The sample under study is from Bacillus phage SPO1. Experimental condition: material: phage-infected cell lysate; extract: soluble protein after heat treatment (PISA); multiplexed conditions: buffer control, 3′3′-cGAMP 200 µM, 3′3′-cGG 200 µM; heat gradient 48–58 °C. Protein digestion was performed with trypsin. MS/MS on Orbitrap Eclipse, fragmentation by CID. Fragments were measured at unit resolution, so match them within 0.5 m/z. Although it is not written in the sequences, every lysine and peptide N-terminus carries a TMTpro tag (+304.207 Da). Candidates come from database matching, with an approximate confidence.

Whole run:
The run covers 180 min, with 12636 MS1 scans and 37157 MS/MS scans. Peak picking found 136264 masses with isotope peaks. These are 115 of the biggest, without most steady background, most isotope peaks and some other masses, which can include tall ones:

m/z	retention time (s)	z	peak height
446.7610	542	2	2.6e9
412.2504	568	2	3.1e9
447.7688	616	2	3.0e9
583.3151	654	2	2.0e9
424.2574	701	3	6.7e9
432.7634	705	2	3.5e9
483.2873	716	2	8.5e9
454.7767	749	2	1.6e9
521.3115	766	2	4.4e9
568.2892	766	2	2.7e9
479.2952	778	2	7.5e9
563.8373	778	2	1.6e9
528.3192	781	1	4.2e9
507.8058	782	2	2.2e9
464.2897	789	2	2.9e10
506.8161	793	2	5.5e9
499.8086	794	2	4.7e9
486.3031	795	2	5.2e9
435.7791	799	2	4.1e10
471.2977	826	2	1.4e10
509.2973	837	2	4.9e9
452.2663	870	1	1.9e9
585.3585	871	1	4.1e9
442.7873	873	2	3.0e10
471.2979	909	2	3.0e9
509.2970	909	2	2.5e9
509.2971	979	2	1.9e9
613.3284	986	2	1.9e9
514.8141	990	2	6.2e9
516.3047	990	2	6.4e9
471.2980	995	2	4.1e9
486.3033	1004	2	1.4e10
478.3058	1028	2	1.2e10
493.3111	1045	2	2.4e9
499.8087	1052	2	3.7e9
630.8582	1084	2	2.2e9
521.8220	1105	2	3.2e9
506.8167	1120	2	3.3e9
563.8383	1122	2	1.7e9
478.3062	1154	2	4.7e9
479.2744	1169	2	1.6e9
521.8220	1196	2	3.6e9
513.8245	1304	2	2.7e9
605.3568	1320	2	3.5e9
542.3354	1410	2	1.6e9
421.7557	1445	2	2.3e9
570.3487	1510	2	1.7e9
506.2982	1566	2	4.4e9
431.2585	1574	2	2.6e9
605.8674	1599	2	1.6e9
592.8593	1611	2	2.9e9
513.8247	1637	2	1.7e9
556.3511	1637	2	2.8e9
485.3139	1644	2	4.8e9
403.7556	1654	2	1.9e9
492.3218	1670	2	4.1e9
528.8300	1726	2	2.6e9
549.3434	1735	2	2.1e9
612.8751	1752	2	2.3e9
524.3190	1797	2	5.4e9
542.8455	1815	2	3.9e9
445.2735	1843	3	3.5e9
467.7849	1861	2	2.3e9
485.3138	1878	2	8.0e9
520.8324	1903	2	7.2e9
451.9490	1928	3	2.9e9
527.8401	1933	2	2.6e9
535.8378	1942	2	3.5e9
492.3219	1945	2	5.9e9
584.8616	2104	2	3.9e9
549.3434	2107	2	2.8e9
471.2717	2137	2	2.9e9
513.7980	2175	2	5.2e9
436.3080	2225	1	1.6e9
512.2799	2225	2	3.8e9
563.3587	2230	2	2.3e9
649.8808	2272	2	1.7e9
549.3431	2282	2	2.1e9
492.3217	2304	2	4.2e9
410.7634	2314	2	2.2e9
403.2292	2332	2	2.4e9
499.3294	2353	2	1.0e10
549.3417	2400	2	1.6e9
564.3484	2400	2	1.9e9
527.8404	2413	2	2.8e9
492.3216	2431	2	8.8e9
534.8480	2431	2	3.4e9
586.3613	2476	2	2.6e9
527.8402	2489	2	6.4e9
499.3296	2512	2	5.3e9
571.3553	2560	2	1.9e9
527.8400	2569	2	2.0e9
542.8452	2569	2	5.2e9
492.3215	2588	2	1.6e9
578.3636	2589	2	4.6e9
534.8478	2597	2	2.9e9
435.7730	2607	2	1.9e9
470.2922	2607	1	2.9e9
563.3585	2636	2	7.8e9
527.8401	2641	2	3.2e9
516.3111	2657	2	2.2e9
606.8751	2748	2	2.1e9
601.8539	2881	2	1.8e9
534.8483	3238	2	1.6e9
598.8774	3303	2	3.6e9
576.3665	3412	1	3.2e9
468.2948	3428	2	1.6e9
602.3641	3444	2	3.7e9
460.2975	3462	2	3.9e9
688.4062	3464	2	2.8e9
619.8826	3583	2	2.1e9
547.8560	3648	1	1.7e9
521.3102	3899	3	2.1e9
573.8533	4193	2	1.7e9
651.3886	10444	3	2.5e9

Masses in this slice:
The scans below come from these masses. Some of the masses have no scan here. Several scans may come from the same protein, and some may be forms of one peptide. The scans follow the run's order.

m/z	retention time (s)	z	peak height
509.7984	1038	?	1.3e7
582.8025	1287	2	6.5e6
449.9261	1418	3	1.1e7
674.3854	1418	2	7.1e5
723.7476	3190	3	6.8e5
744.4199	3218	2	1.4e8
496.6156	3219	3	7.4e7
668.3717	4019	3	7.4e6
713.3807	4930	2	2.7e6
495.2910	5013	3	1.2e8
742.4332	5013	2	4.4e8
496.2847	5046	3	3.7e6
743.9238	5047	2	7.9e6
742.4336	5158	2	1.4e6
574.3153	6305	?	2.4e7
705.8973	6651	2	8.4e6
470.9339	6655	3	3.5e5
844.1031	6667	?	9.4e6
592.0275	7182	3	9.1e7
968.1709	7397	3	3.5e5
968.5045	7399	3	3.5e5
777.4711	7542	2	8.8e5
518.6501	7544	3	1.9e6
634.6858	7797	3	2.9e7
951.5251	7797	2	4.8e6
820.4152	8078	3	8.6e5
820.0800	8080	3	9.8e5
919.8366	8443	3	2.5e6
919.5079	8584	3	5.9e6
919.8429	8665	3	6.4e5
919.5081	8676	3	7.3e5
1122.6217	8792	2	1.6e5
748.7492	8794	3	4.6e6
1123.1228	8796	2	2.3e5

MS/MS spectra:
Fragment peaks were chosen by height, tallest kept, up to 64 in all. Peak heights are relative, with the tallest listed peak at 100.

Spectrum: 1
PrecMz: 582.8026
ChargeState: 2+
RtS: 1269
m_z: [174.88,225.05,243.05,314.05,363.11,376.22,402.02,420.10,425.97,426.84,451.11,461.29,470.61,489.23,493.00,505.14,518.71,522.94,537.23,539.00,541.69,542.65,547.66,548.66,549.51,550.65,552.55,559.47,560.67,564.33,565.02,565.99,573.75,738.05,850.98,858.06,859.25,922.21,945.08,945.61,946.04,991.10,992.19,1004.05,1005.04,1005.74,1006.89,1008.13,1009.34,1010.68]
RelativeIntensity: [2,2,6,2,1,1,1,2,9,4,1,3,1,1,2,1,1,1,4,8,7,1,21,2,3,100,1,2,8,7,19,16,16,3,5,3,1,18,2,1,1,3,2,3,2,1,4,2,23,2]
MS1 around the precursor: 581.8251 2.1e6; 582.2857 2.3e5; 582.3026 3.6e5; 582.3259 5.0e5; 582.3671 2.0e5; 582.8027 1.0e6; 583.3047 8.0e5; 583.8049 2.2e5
Interpretation: AM[Oxidation]TNLASH, 99%
Annotation: y2 = 243.05; y3 = 314.05; precursor-H2O^2 = 573.75; b4 = 738.05; b6 = 922.21; b7-H2O = 991.10; b7 = 1009.34

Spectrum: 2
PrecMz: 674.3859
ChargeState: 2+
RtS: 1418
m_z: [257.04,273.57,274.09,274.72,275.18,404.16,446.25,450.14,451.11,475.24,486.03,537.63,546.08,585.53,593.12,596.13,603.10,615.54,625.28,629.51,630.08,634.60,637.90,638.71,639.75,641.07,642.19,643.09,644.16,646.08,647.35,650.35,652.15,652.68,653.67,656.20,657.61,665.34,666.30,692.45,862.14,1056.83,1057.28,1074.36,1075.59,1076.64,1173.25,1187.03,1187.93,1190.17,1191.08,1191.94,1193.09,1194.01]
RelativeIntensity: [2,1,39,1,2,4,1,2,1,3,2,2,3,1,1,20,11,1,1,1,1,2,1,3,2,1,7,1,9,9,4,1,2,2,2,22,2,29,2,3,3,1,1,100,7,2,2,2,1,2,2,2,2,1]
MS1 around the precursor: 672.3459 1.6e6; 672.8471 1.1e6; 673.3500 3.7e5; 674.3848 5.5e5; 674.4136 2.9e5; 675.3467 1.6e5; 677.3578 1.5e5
Interpretation: NSSIRPDVR, 95%
Annotation: y2-NH3 = 257.04; y2 = 274.09; y4 = 486.03; b7^2 = 537.63; y5 = 642.19; y5 M+1 = 643.09; precursor-H2O^2 = 665.34; b7 = 1074.36

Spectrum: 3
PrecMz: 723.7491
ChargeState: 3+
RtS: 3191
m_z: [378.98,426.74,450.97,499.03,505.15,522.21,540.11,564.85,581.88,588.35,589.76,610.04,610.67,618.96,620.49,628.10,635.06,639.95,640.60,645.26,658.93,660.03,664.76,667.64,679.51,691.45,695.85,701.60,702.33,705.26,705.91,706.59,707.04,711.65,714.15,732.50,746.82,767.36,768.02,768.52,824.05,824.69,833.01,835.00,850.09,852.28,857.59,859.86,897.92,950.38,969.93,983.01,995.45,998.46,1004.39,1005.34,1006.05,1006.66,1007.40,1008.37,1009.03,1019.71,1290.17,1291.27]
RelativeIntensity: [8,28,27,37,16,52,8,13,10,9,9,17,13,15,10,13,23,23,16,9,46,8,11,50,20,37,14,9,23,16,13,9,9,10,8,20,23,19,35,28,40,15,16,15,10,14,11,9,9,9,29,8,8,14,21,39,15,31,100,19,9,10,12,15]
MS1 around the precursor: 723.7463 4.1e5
Interpretation: KDTEHDEALAK, 75%; alternatively none of these, 25%
Annotation: b2^2 = 426.74; y1 = 450.97; y2-NH3 = 505.15; y2 = 522.21; b5^2 = 610.04; y3 = 635.06; y9^2 or b6-H2O^2 = 658.93; b6^2 = 667.64; b7^2 = 732.50; b8^2 = 768.02; b9^2 = 824.05; b2 = 852.28; b10^2 = 859.86; y6 = 950.38

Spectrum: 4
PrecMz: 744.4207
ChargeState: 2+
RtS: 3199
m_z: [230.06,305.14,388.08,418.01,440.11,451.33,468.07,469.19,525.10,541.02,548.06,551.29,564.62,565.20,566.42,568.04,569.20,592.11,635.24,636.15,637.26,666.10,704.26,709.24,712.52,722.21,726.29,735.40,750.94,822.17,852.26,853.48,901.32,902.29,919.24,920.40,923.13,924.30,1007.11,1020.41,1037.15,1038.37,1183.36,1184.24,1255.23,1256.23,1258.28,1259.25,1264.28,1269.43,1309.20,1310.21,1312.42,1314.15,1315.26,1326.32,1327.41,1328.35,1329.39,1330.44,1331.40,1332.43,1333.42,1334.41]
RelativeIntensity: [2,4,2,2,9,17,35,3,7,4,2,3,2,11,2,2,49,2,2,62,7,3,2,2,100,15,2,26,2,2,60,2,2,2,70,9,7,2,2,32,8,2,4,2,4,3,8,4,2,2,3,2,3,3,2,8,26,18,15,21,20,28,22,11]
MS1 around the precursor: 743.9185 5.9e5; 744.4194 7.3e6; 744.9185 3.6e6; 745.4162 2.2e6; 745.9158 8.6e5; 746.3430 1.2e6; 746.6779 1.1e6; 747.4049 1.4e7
Interpretation: YTPADANK, 99%
Annotation: a1 = 440.11; y1 = 451.33; b1 = 468.07; b1 M+1 = 469.19; a2 = 541.02; b2-H2O = 551.29; y2 = 565.20; b2 = 569.20; y3 = 636.15; y3 M+1 = 637.26; b3 = 666.10; precursor-H2O^2 = 735.40; y5 = 822.17; b5 = 852.26; y6 = 919.24; y6 M+1 = 920.40; b6 = 923.13; b6 M+1 = 924.30; y7 = 1020.41; b7 = 1037.15

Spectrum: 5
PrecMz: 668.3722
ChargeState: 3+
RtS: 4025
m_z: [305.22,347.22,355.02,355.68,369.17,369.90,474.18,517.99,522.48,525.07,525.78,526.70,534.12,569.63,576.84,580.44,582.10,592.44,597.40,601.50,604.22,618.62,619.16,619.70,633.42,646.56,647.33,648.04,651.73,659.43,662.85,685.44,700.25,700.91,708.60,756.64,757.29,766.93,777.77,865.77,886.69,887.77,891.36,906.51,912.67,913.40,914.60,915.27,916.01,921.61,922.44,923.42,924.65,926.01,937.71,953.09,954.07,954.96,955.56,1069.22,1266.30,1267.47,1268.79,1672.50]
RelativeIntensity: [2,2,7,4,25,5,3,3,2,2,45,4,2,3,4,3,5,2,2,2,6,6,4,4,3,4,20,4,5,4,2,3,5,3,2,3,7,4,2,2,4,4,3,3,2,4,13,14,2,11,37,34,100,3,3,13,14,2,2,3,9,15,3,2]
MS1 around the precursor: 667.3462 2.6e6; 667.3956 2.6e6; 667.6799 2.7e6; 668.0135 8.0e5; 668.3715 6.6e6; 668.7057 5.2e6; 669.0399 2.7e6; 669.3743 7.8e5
Interpretation: KPTDSVYISNDR, 99%
Annotation: b1^2 = 369.17; b4^2 = 525.78; y5 = 604.22; b6^2 = 618.62; b7^2 = 700.25; b8^2 = 756.64; b11^2 = 915.27; y8 = 953.09; y11 = 1266.30

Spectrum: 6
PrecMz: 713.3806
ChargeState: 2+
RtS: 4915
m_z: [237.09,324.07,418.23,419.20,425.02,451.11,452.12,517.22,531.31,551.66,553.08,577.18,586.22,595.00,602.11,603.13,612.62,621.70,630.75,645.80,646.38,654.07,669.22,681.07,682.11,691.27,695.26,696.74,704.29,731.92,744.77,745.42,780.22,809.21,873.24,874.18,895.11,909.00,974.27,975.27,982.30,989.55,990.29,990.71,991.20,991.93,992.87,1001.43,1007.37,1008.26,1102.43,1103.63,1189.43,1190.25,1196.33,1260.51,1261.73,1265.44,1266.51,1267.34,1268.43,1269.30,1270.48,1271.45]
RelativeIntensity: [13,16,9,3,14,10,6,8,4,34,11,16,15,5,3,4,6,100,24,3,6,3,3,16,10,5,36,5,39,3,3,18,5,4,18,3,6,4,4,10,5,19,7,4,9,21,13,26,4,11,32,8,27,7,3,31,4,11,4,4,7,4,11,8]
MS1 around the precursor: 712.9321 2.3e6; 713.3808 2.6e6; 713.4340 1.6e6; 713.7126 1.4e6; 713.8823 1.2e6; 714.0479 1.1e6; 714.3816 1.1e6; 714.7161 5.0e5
Interpretation: LVEVQQTSAM[Oxidation], 99%
Annotation: y2 = 237.09; y3 = 324.07; b1 = 418.23; b1 M+1 = 419.20; y4 = 425.02; b2 = 517.22; y5 = 553.08; b3 = 646.38; y6 = 681.07; precursor-H2O^2 = 704.29; b4 = 745.42; y7 = 780.22; b5 = 873.24; b5 M+1 = 874.18; y9-H2O = 990.29; y9-NH3 = 991.20; b6 = 1001.43; y9 = 1008.26; b7 = 1102.43; b8 = 1189.43; b8 M+1 = 1190.25; b9 = 1260.51

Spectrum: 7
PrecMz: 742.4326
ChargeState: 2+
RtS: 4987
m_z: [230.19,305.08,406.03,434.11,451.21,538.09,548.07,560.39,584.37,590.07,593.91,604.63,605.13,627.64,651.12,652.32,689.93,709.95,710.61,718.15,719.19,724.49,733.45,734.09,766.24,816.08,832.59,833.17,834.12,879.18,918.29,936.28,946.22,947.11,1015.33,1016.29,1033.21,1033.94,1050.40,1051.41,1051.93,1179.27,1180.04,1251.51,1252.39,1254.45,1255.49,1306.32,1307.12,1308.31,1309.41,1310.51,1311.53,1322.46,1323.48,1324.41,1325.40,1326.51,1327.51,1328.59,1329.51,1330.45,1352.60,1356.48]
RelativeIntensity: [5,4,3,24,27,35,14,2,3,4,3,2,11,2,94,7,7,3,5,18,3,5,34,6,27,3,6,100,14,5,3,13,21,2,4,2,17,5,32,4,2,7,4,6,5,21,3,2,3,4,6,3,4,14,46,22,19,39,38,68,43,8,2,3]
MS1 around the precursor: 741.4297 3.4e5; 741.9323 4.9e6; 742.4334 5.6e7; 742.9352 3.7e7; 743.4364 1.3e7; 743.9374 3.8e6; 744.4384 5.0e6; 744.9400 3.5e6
Interpretation: ENGIDLSK, 99%
Annotation: a1 = 406.03; b1 = 434.11; y1 = 451.21; y2 = 538.09; b2 = 548.07; b3 = 605.13; y3 = 651.12; y3 M+1 = 652.32; b4 = 718.15; b4 M+1 = 719.19; precursor-H2O^2 = 733.45; y4 = 766.24; b5-NH3 = 816.08; b5 = 833.17; b5 M+1 = 834.12; y6 = 936.28; b6 = 946.22; b6 M+1 = 947.11; b7-H2O = 1015.33; b7 = 1033.21; y7 = 1050.40; y7 M+1 = 1051.41

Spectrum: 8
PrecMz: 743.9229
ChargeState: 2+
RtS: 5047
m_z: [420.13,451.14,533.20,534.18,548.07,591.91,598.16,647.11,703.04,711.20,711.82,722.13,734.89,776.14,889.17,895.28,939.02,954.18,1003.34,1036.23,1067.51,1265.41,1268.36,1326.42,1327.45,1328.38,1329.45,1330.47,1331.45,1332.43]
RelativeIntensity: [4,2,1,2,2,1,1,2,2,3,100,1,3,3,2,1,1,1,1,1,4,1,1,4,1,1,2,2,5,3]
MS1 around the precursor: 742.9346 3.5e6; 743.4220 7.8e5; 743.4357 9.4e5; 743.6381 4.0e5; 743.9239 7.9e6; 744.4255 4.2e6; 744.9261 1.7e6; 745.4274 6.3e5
Interpretation: DLNEIM[Oxidation]K, 90%
Annotation: b1 = 420.13; y1 = 451.14; y2 = 598.16; b3 = 647.11; y3 = 711.20; precursor-H2O^2 = 734.89; b4 = 776.14; b5 = 889.17; y6 = 1067.51

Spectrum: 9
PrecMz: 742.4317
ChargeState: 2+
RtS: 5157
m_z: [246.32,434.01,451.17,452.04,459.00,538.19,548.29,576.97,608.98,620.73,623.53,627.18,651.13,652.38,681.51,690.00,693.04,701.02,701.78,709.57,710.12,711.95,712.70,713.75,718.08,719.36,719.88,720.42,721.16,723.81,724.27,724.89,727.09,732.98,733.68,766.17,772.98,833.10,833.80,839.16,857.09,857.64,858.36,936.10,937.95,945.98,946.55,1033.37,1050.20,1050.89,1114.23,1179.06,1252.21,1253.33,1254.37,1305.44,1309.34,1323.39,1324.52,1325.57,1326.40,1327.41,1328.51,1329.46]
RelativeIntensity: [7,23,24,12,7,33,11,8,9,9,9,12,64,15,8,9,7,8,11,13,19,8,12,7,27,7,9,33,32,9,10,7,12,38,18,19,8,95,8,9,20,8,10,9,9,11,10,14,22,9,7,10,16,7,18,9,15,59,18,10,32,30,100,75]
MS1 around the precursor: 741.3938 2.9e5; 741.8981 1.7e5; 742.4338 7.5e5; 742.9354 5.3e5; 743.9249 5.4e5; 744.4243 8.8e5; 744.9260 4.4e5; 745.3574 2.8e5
The same precursor as scan 7, but 3 min later. Shared peaks include that scan's b5, b7, y1, y2, y3, y4, y6 and y7.
Interpretation: ENGIDLSK, 99%
Annotation: b1 = 434.01; y1 = 451.17; y2 = 538.19; a3 = 576.97; y3 = 651.13; b4-NH3 = 701.02; b4 = 718.08; precursor-H2O^2 = 732.98; y4 = 766.17; b5 = 833.10; y6 = 936.10; b7 = 1033.37; y7 = 1050.20

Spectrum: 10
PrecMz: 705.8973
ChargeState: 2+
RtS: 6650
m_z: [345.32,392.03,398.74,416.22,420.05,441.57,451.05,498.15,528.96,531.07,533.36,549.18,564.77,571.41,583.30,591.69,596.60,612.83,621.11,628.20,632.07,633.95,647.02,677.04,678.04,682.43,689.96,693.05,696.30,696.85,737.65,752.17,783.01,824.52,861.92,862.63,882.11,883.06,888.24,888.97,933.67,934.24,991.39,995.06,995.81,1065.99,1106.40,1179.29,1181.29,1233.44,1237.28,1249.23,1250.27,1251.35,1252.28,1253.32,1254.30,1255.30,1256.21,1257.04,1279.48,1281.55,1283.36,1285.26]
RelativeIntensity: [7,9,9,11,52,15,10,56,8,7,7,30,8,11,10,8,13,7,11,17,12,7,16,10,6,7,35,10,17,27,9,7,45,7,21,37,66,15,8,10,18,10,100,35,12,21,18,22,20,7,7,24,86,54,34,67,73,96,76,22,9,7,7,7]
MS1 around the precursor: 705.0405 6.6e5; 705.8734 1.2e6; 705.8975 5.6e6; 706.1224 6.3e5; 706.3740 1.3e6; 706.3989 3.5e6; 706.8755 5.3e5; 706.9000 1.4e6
Interpretation: DEYAVIAIGR, 99%
Annotation: a1 = 392.03; y4 = 416.22; b1 = 420.05; y5 = 528.96; b2-H2O = 531.07; b2 = 549.18; y6 = 628.20; precursor-H2O^2 = 696.85; b4 = 783.01; y8 = 862.63; b5 = 882.11; b5 M+1 = 883.06; y9 = 991.39; b6 = 995.06; b8 = 1179.29

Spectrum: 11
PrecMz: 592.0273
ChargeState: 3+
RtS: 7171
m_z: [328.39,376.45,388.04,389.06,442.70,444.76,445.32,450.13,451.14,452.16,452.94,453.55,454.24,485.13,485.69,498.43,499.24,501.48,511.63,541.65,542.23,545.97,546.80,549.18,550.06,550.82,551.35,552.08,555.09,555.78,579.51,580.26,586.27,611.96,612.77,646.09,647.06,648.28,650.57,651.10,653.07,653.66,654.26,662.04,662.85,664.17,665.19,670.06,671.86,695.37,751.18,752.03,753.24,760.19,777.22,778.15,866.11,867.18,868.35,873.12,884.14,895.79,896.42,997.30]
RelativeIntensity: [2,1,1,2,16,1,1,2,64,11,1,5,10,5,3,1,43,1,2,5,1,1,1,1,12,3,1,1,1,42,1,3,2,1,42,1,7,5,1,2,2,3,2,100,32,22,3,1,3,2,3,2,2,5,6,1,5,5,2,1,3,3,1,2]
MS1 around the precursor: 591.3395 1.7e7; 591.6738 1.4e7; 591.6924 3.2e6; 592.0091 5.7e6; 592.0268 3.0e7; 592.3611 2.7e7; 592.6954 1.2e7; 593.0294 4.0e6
Interpretation: HVDVEIINVK, 99%
Annotation: b5^2 = 442.70; y1 = 451.14; y1 M+1 = 452.16; b6^2 = 499.24; y2 = 550.06; b7^2 = 555.78; b8^2 = 612.77; b9^2 = 662.04; y3 = 664.17; y3 M+1 = 665.19; y4 = 777.22; y4 M+1 = 778.15; b5 = 884.14

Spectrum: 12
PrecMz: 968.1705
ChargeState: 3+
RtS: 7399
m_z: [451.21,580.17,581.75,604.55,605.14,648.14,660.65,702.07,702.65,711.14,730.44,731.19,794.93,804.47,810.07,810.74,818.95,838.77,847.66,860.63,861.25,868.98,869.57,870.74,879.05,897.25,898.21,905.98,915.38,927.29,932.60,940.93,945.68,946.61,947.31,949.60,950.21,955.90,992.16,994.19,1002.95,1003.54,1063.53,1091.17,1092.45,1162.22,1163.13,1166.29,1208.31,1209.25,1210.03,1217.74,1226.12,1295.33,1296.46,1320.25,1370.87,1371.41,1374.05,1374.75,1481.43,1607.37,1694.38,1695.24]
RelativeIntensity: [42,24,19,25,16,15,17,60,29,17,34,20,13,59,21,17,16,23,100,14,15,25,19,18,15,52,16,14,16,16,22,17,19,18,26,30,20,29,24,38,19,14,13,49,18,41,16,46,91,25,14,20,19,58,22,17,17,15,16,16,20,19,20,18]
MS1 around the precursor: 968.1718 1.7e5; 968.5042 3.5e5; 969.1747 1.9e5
Interpretation: N[Deamidated]GTDSLVVAGTTGESPTLSTEEK, 85%; alternatively none of these, 15%
Annotation: y1 = 451.21; y2 = 580.17; y8^2 = 604.55; y9^2 = 648.14; b11^2 = 660.65; b12-H2O^2 = 702.07; b12^2 = 711.14; b13-H2O^2 = 730.44; b14^2 = 804.47; y4 = 810.07; b15-H2O^2 = 838.77; b15^2 = 847.66; y5-H2O = 879.05; y5 = 897.25; y5 M+1 = 898.21; y15^2 = 905.98; y16^2 = 955.90; b7 = 992.16; b18-H2O^2 = 994.19; b18^2 = 1003.54; b8 = 1091.17; b9 or b21^2 = 1162.22; y8 = 1208.31; y8 M+1 = 1209.25; b22^2 = 1226.12; y9 = 1295.33; y9 M+1 = 1296.46; b11 = 1320.25; y11 = 1481.43; b14 = 1607.37; b15 = 1694.38; b15 M+1 = 1695.24

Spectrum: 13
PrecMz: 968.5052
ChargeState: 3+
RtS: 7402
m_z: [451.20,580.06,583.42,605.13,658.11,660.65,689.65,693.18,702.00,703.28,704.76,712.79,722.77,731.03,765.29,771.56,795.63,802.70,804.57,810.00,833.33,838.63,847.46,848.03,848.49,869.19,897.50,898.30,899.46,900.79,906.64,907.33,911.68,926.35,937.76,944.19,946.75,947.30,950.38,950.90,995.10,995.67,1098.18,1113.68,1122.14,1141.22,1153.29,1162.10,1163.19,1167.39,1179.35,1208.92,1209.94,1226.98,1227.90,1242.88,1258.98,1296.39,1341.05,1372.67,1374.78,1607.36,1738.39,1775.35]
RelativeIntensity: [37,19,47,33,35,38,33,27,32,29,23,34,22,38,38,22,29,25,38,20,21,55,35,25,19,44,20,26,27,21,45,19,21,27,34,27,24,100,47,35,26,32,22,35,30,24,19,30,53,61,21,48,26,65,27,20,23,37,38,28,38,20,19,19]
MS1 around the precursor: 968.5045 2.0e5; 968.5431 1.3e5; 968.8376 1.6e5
Interpretation: N[Deamidated]GTDSLVVAGTTGESPTLSTEEK selected as M+1, 60%; alternatively none of these, 40%
Annotation: y1 = 451.20; y8^2 = 605.13; b11^2 = 660.65; b4 = 693.18; b13-H2O^2 = 731.03; b14-H2O^2 = 795.63; b14^2 = 804.57; b15^2 = 848.03; y5 = 897.50; y15^2 = 906.64; b17^2 = 947.30; b21-H2O^2 = 1153.29; b21^2 = 1162.10; y20^2 = 1163.19; y8 = 1208.92; y8 M+1 = 1209.94; b22^2 = 1226.98

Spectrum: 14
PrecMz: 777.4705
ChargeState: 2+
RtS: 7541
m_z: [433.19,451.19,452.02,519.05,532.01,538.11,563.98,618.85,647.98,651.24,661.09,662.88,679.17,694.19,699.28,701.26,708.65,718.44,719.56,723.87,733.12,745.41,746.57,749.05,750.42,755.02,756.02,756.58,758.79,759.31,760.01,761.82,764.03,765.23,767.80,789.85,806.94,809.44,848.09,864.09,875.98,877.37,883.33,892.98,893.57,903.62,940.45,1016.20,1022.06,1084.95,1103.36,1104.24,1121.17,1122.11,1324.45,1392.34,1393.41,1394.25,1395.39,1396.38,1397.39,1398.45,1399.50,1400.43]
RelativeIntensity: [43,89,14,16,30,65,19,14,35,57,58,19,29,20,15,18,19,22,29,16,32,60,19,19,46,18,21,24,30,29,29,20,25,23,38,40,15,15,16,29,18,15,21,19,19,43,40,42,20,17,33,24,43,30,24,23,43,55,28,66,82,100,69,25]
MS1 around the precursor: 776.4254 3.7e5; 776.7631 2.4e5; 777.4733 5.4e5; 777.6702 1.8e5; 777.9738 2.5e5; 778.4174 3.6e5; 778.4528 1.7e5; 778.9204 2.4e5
Interpretation: QVEELLSK, 99%
Annotation: b1 or y1-H2O = 433.19; y1 = 451.19; y1 M+1 = 452.02; b2 = 532.01; y2 = 538.11; y3 = 651.24; b3 = 661.09; y5 = 893.57; b6 = 1016.20; b7 = 1103.36; b7 M+1 = 1104.24

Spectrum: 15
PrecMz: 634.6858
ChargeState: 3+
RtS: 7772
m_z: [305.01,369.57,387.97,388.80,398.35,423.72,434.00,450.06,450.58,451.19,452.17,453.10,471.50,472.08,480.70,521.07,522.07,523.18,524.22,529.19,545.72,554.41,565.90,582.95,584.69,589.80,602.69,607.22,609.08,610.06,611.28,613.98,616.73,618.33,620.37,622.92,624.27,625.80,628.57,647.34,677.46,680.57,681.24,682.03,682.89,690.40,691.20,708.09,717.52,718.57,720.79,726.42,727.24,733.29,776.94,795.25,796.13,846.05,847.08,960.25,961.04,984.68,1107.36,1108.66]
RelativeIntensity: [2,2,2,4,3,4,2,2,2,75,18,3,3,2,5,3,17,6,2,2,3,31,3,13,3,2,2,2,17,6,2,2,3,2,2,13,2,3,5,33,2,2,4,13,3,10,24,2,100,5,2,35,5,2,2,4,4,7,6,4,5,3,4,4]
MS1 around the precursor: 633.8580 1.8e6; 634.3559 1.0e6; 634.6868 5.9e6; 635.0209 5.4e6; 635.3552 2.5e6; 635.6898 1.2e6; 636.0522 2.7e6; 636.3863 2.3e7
Interpretation: ELEGINFGESAK, 99%
Annotation: y1 = 451.19; y1 M+1 = 452.17; b6^2 = 480.70; y2 = 522.07; y2 M+1 = 523.18; b7^2 = 554.41; b8^2 = 582.95; y3 = 609.08; y3 M+1 = 610.06; b9^2 = 647.34; b10-H2O^2 or b10-NH3^2 = 682.03; b10^2 = 691.20; b11-H2O^2 = 717.52; b11^2 = 726.42; y5 = 795.25; b6 = 960.25; b7 = 1107.36

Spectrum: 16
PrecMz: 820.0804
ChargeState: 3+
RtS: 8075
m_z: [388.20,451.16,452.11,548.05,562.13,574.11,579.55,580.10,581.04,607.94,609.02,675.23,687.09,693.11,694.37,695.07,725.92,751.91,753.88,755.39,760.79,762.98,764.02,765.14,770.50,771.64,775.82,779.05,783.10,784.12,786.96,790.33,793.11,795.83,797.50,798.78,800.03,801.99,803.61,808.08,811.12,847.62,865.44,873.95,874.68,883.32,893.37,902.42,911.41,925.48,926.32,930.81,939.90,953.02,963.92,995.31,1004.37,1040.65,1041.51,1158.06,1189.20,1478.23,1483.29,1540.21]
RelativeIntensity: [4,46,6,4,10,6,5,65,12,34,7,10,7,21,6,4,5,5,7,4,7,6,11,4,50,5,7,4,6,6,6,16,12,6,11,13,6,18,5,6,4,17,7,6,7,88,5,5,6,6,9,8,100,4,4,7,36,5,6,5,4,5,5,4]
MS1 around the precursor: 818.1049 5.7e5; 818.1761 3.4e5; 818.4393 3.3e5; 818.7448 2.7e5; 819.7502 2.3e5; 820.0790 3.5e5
Interpretation: DSTPPVM[Oxidation]DWTDEAIEK, 98%
Annotation: y1 = 451.16; y1 M+1 = 452.11; y2-H2O = 562.13; y2 = 580.10; y2 M+1 = 581.04; b3 = 607.94; b3 M+1 = 609.02; b9^2 = 675.23; b4-H2O = 687.09; y3 = 693.11; y4 = 764.02; y4 M+1 = 765.14; y10^2 = 779.05; b11^2 = 783.10; b5 = 801.99; b12^2 = 847.62; b13^2 = 883.32; y5 = 893.37; y13^2 = 926.32; b14-H2O^2 = 930.81; b14^2 = 939.90; b15^2 = 1004.37

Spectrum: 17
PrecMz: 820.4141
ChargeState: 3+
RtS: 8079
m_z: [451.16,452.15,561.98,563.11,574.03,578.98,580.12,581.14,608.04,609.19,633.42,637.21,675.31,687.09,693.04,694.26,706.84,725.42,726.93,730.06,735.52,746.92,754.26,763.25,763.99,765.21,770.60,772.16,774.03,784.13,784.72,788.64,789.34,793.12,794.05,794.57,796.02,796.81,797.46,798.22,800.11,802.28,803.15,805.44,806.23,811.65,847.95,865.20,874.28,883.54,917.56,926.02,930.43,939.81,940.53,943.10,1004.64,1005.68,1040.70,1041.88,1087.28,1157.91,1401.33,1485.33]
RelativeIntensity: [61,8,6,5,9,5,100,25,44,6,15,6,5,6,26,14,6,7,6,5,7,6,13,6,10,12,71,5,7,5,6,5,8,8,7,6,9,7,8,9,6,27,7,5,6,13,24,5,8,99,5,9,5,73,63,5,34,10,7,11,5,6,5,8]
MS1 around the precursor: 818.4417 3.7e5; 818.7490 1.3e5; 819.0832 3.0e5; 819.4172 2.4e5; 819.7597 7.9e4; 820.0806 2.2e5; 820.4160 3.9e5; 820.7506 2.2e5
Interpretation: DSTPPVM[Oxidation]DWTDEAIEK selected as M+1, 80%; alternatively none of these, 20%
Annotation: y1 = 451.16; y1 M+1 = 452.15; y2 = 580.12; y2 M+1 = 581.14; b3 = 608.04; b3 M+1 = 609.19; b4-H2O = 687.09; y3 = 693.04; y4 = 763.99; b5-H2O = 784.13; b5 = 802.28; b5 M+1 = 803.15; b12^2 = 847.95; b13-H2O^2 = 874.28; b13^2 = 883.54; y13^2 = 926.02; b14^2 = 939.81; b15^2 = 1004.64

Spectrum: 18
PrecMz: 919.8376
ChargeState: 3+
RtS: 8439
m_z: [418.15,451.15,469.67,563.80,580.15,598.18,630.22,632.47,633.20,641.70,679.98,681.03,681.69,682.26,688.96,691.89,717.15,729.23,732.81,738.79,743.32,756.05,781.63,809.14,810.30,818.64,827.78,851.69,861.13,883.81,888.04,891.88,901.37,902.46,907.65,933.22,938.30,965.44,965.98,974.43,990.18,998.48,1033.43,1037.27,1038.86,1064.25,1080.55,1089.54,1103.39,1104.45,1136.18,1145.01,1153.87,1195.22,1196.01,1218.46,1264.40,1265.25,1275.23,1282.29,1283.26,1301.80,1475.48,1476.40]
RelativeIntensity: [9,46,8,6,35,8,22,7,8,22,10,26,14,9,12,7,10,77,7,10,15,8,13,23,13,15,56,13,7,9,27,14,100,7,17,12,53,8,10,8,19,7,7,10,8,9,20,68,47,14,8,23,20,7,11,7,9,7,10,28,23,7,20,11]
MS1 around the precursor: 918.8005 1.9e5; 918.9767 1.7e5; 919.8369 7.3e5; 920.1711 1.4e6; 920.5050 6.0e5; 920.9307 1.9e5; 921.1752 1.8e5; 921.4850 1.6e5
Interpretation: ILVSSEGIN[Deamidated]GTVSGTVEQTEK, 85%; alternatively none of these, 15%
Annotation: b1 = 418.15; y1 = 451.15; y5^2 = 469.67; y2 = 580.15; y8^2 = 598.18; b3 = 630.22; y9^2 = 641.70; y3 = 681.03; b11^2 = 688.96; b4 = 717.15; b12-H2O^2 = 729.23; y11-H2O^2 = 732.81; b12^2 = 738.79; b13^2 = 781.63; y4 = 809.14; y13^2 = 827.78; b15-H2O^2 = 851.69; b16-H2O^2 = 901.37; b6 = 933.22; y5 = 938.30; b17-H2O^2 = 965.98; b7 = 990.18; y6 = 1037.27; b18^2 = 1038.86; y18^2 = 1064.25; b19-H2O^2 = 1080.55; b19^2 = 1089.54; b8 = 1103.39; b8 M+1 = 1104.45; b20-H2O^2 = 1145.01; b20^2 = 1153.87; y8 = 1195.22; b9 = 1218.46; y9-H2O = 1264.40; y9-H2O M+1 = 1265.25; y9 = 1282.29; y9 M+1 = 1283.26; b12 = 1475.48; b12 M+1 = 1476.40

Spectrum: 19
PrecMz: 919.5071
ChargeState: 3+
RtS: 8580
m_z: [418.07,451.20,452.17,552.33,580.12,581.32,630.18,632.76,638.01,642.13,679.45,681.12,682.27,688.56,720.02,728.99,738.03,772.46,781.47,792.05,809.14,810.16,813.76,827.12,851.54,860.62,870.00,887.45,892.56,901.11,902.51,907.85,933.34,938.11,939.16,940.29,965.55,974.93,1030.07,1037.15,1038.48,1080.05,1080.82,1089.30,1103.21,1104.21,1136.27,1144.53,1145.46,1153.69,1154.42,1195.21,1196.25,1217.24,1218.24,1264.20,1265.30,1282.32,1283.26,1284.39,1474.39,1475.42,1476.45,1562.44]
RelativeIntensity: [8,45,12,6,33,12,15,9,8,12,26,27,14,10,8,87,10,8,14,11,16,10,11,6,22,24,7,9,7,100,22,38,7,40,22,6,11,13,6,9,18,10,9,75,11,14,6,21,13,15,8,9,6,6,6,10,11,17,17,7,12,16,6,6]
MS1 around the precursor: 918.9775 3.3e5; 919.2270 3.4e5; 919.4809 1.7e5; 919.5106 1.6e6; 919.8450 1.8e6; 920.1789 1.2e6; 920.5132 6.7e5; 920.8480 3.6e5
Compared with scan 18, the neutral mass is about 0.99 Da lighter. Shared peaks include that scan's y1, y2, y3, y4, y5, y6, y8 and y9.
Interpretation: ILVSSEGINGTVSGTVEQTEK, 99%
Annotation: b1 = 418.07; y1 = 451.20; y1 M+1 = 452.17; b8^2 = 552.33; y2 = 580.12; y2 M+1 = 581.32; b3 = 630.18; b10^2 = 638.01; y3 = 681.12; y3 M+1 = 682.27; b11^2 = 688.56; b12-H2O^2 = 728.99; b12^2 = 738.03; b13-H2O^2 = 772.46; b13^2 = 781.47; y4 = 809.14; y4 M+1 = 810.16; y13^2 = 827.12; b15^2 = 860.62; b16-H2O^2 = 901.11; b6 = 933.34; y5 = 938.11; y5 M+1 = 939.16; b17-H2O^2 = 965.55; b17^2 = 974.93; y6 = 1037.15; b18^2 = 1038.48; b19-H2O^2 = 1080.05; b19^2 = 1089.30; b8 = 1103.21; b20-H2O^2 = 1144.53; b20^2 = 1153.69; y8 = 1195.21; y8 M+1 = 1196.25; b9 = 1217.24; b9 M+1 = 1218.24; y9 = 1282.32

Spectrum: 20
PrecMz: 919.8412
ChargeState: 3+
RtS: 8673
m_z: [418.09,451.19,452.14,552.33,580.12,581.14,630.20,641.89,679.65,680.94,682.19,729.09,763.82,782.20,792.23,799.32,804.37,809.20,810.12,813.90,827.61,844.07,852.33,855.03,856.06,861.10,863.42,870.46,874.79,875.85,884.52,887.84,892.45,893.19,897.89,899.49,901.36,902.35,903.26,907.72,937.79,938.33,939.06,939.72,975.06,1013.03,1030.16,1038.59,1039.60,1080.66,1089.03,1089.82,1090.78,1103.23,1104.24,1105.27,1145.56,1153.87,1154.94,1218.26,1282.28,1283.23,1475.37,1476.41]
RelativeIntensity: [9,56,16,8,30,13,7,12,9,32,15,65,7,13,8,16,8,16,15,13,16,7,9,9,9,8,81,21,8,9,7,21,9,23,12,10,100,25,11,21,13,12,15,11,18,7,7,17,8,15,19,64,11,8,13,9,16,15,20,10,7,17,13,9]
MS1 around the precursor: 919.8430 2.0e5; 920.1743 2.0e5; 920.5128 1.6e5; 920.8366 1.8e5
The same precursor as scan 18, but 4 min later. Recurring here: that scan's y1, y2, y3, y4, y5, y9, y9^2 and y13^2.
Interpretation: ILVSSEGIN[Deamidated]GTVSGTVEQTEK, 85%; alternatively ILVSSEGINGTVSGTVEQTEK selected as M+1, 5%
Annotation, assuming the first: b1 = 418.09; y1 = 451.19; y1 M+1 = 452.14; b8^2 = 552.33; y2 = 580.12; y2 M+1 = 581.14; b3 = 630.20; y9^2 = 641.89; b11-H2O^2 = 679.65; y3 = 680.94; b12-H2O^2 = 729.09; b13^2 = 782.20; y4-NH3 = 792.23; b5 = 804.37; y4 = 809.20; y13^2 = 827.61; b15^2 = 861.10; y14^2 = 884.52; b16-H2O^2 = 901.36; y5 = 938.33; b17^2 = 975.06; b19^2 = 1089.82; b20^2 = 1153.87; y9 = 1282.28

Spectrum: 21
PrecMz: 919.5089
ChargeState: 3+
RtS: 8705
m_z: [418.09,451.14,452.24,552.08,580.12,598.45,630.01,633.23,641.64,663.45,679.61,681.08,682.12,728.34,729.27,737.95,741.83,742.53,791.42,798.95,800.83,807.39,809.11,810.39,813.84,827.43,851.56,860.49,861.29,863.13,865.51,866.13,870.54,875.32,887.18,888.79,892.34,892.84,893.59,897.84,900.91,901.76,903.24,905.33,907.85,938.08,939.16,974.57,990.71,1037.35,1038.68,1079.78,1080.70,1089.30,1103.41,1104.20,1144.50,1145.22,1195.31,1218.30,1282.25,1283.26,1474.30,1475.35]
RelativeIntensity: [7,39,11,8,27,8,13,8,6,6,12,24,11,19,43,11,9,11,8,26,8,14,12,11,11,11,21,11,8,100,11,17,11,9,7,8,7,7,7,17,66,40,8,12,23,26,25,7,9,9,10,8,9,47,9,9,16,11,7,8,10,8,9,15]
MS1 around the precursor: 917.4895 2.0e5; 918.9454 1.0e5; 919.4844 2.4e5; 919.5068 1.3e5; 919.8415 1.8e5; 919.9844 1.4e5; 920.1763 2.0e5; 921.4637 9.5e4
The same precursor as scan 19, but 2 min later. The peaks in common include scan 19's y2, y3, y4, y5, y6, y8, y9 and y13^2.
Interpretation: ILVSSEGINGTVSGTVEQTEK, 99%
Annotation: b1 = 418.09; y1 = 451.14; y1 M+1 = 452.24; b8^2 = 552.08; y2 = 580.12; b3 = 630.01; y9^2 = 641.64; y3 = 681.08; y3 M+1 = 682.12; b12-H2O^2 or b12-NH3^2 = 729.27; b12^2 = 737.95; y11^2 = 741.83; b14-H2O^2 = 800.83; y4 = 809.11; y13^2 = 827.43; b15^2 = 860.49; b16-H2O^2 = 900.91; y5 = 938.08; b17^2 = 974.57; y6 = 1037.35; b18^2 = 1038.68; b19-H2O^2 = 1079.78; b19^2 = 1089.30; b8 = 1103.41; b20-H2O^2 = 1144.50; y8 = 1195.31; y9 = 1282.25; y9 M+1 = 1283.26

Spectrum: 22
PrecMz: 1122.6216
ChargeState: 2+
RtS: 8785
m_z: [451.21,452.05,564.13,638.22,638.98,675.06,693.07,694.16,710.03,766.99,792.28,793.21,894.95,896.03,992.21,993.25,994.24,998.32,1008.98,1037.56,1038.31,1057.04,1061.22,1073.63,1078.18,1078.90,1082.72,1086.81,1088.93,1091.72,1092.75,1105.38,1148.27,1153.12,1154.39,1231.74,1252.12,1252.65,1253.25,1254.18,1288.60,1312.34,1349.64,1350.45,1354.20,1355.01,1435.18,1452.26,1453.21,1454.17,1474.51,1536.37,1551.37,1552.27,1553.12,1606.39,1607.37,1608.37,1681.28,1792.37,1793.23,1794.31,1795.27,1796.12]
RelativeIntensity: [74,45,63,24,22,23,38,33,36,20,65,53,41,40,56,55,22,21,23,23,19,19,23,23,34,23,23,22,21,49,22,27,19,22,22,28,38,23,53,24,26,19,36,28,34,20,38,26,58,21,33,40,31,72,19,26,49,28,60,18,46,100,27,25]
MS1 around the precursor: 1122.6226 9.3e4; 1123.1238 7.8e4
Interpretation: FGEAGEGGSGVTVVELK, 99%
Annotation: y1 = 451.21; y2 = 564.13; b3 = 638.22; y3 = 693.07; y4 = 792.28; y7-H2O = 1073.63; y7 = 1091.72; y7 M+1 = 1092.75; b11 = 1252.65; y11 = 1349.64; y11 M+1 = 1350.45

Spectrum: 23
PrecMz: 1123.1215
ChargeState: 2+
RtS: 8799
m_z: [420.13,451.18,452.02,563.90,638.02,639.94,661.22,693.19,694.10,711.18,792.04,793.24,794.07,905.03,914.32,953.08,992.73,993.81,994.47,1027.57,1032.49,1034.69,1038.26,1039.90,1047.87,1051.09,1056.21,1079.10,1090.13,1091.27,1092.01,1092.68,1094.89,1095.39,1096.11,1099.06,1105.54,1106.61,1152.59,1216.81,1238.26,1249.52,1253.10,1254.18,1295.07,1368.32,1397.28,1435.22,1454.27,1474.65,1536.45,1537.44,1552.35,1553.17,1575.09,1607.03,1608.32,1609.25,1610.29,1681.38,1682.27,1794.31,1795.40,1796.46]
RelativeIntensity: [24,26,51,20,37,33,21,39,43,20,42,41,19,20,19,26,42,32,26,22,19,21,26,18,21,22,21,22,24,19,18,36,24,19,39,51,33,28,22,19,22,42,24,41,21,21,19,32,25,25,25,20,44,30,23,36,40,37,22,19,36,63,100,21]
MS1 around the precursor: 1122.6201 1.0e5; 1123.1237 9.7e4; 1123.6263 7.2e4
Interpretation: FGEAGEGGSGVTVVELK selected as M+1, 99%
Annotation: y1 = 451.18; b1 = 452.02; b3 = 638.02; y3 = 693.19; y4 = 792.04; b9 = 1096.11

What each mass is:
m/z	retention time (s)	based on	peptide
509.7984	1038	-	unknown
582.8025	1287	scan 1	AM[Oxidation]TNLASH
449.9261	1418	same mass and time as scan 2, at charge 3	NSSIRPDVR
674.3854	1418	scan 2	NSSIRPDVR
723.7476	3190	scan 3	KDTEHDEALAK (uncertain)
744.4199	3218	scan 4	YTPADANK
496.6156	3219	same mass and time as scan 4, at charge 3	YTPADANK
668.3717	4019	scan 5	KPTDSVYISNDR
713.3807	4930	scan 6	LVEVQQTSAM[Oxidation]
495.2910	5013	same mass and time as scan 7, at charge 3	ENGIDLSK
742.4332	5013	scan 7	ENGIDLSK
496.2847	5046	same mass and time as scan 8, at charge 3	DLNEIM[Oxidation]K
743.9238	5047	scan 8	DLNEIM[Oxidation]K
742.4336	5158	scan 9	ENGIDLSK
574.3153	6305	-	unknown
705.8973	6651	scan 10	DEYAVIAIGR
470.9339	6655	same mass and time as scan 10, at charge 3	DEYAVIAIGR
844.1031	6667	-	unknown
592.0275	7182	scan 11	HVDVEIINVK
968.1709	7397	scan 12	N[Deamidated]GTDSLVVAGTTGESPTLSTEEK
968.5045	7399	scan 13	N[Deamidated]GTDSLVVAGTTGESPTLSTEEK selected as M+1 (uncertain)
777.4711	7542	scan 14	QVEELLSK
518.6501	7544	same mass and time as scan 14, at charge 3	QVEELLSK
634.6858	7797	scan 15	ELEGINFGESAK
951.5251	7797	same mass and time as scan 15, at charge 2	ELEGINFGESAK
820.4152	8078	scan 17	DSTPPVM[Oxidation]DWTDEAIEK selected as M+1 (uncertain)
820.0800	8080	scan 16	DSTPPVM[Oxidation]DWTDEAIEK
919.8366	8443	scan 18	ILVSSEGIN[Deamidated]GTVSGTVEQTEK
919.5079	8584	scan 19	ILVSSEGINGTVSGTVEQTEK
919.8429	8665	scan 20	ILVSSEGIN[Deamidated]GTVSGTVEQTEK
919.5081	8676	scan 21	ILVSSEGINGTVSGTVEQTEK
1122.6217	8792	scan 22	FGEAGEGGSGVTVVELK
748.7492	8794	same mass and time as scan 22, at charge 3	FGEAGEGGSGVTVVELK
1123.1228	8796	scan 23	FGEAGEGGSGVTVVELK selected as M+1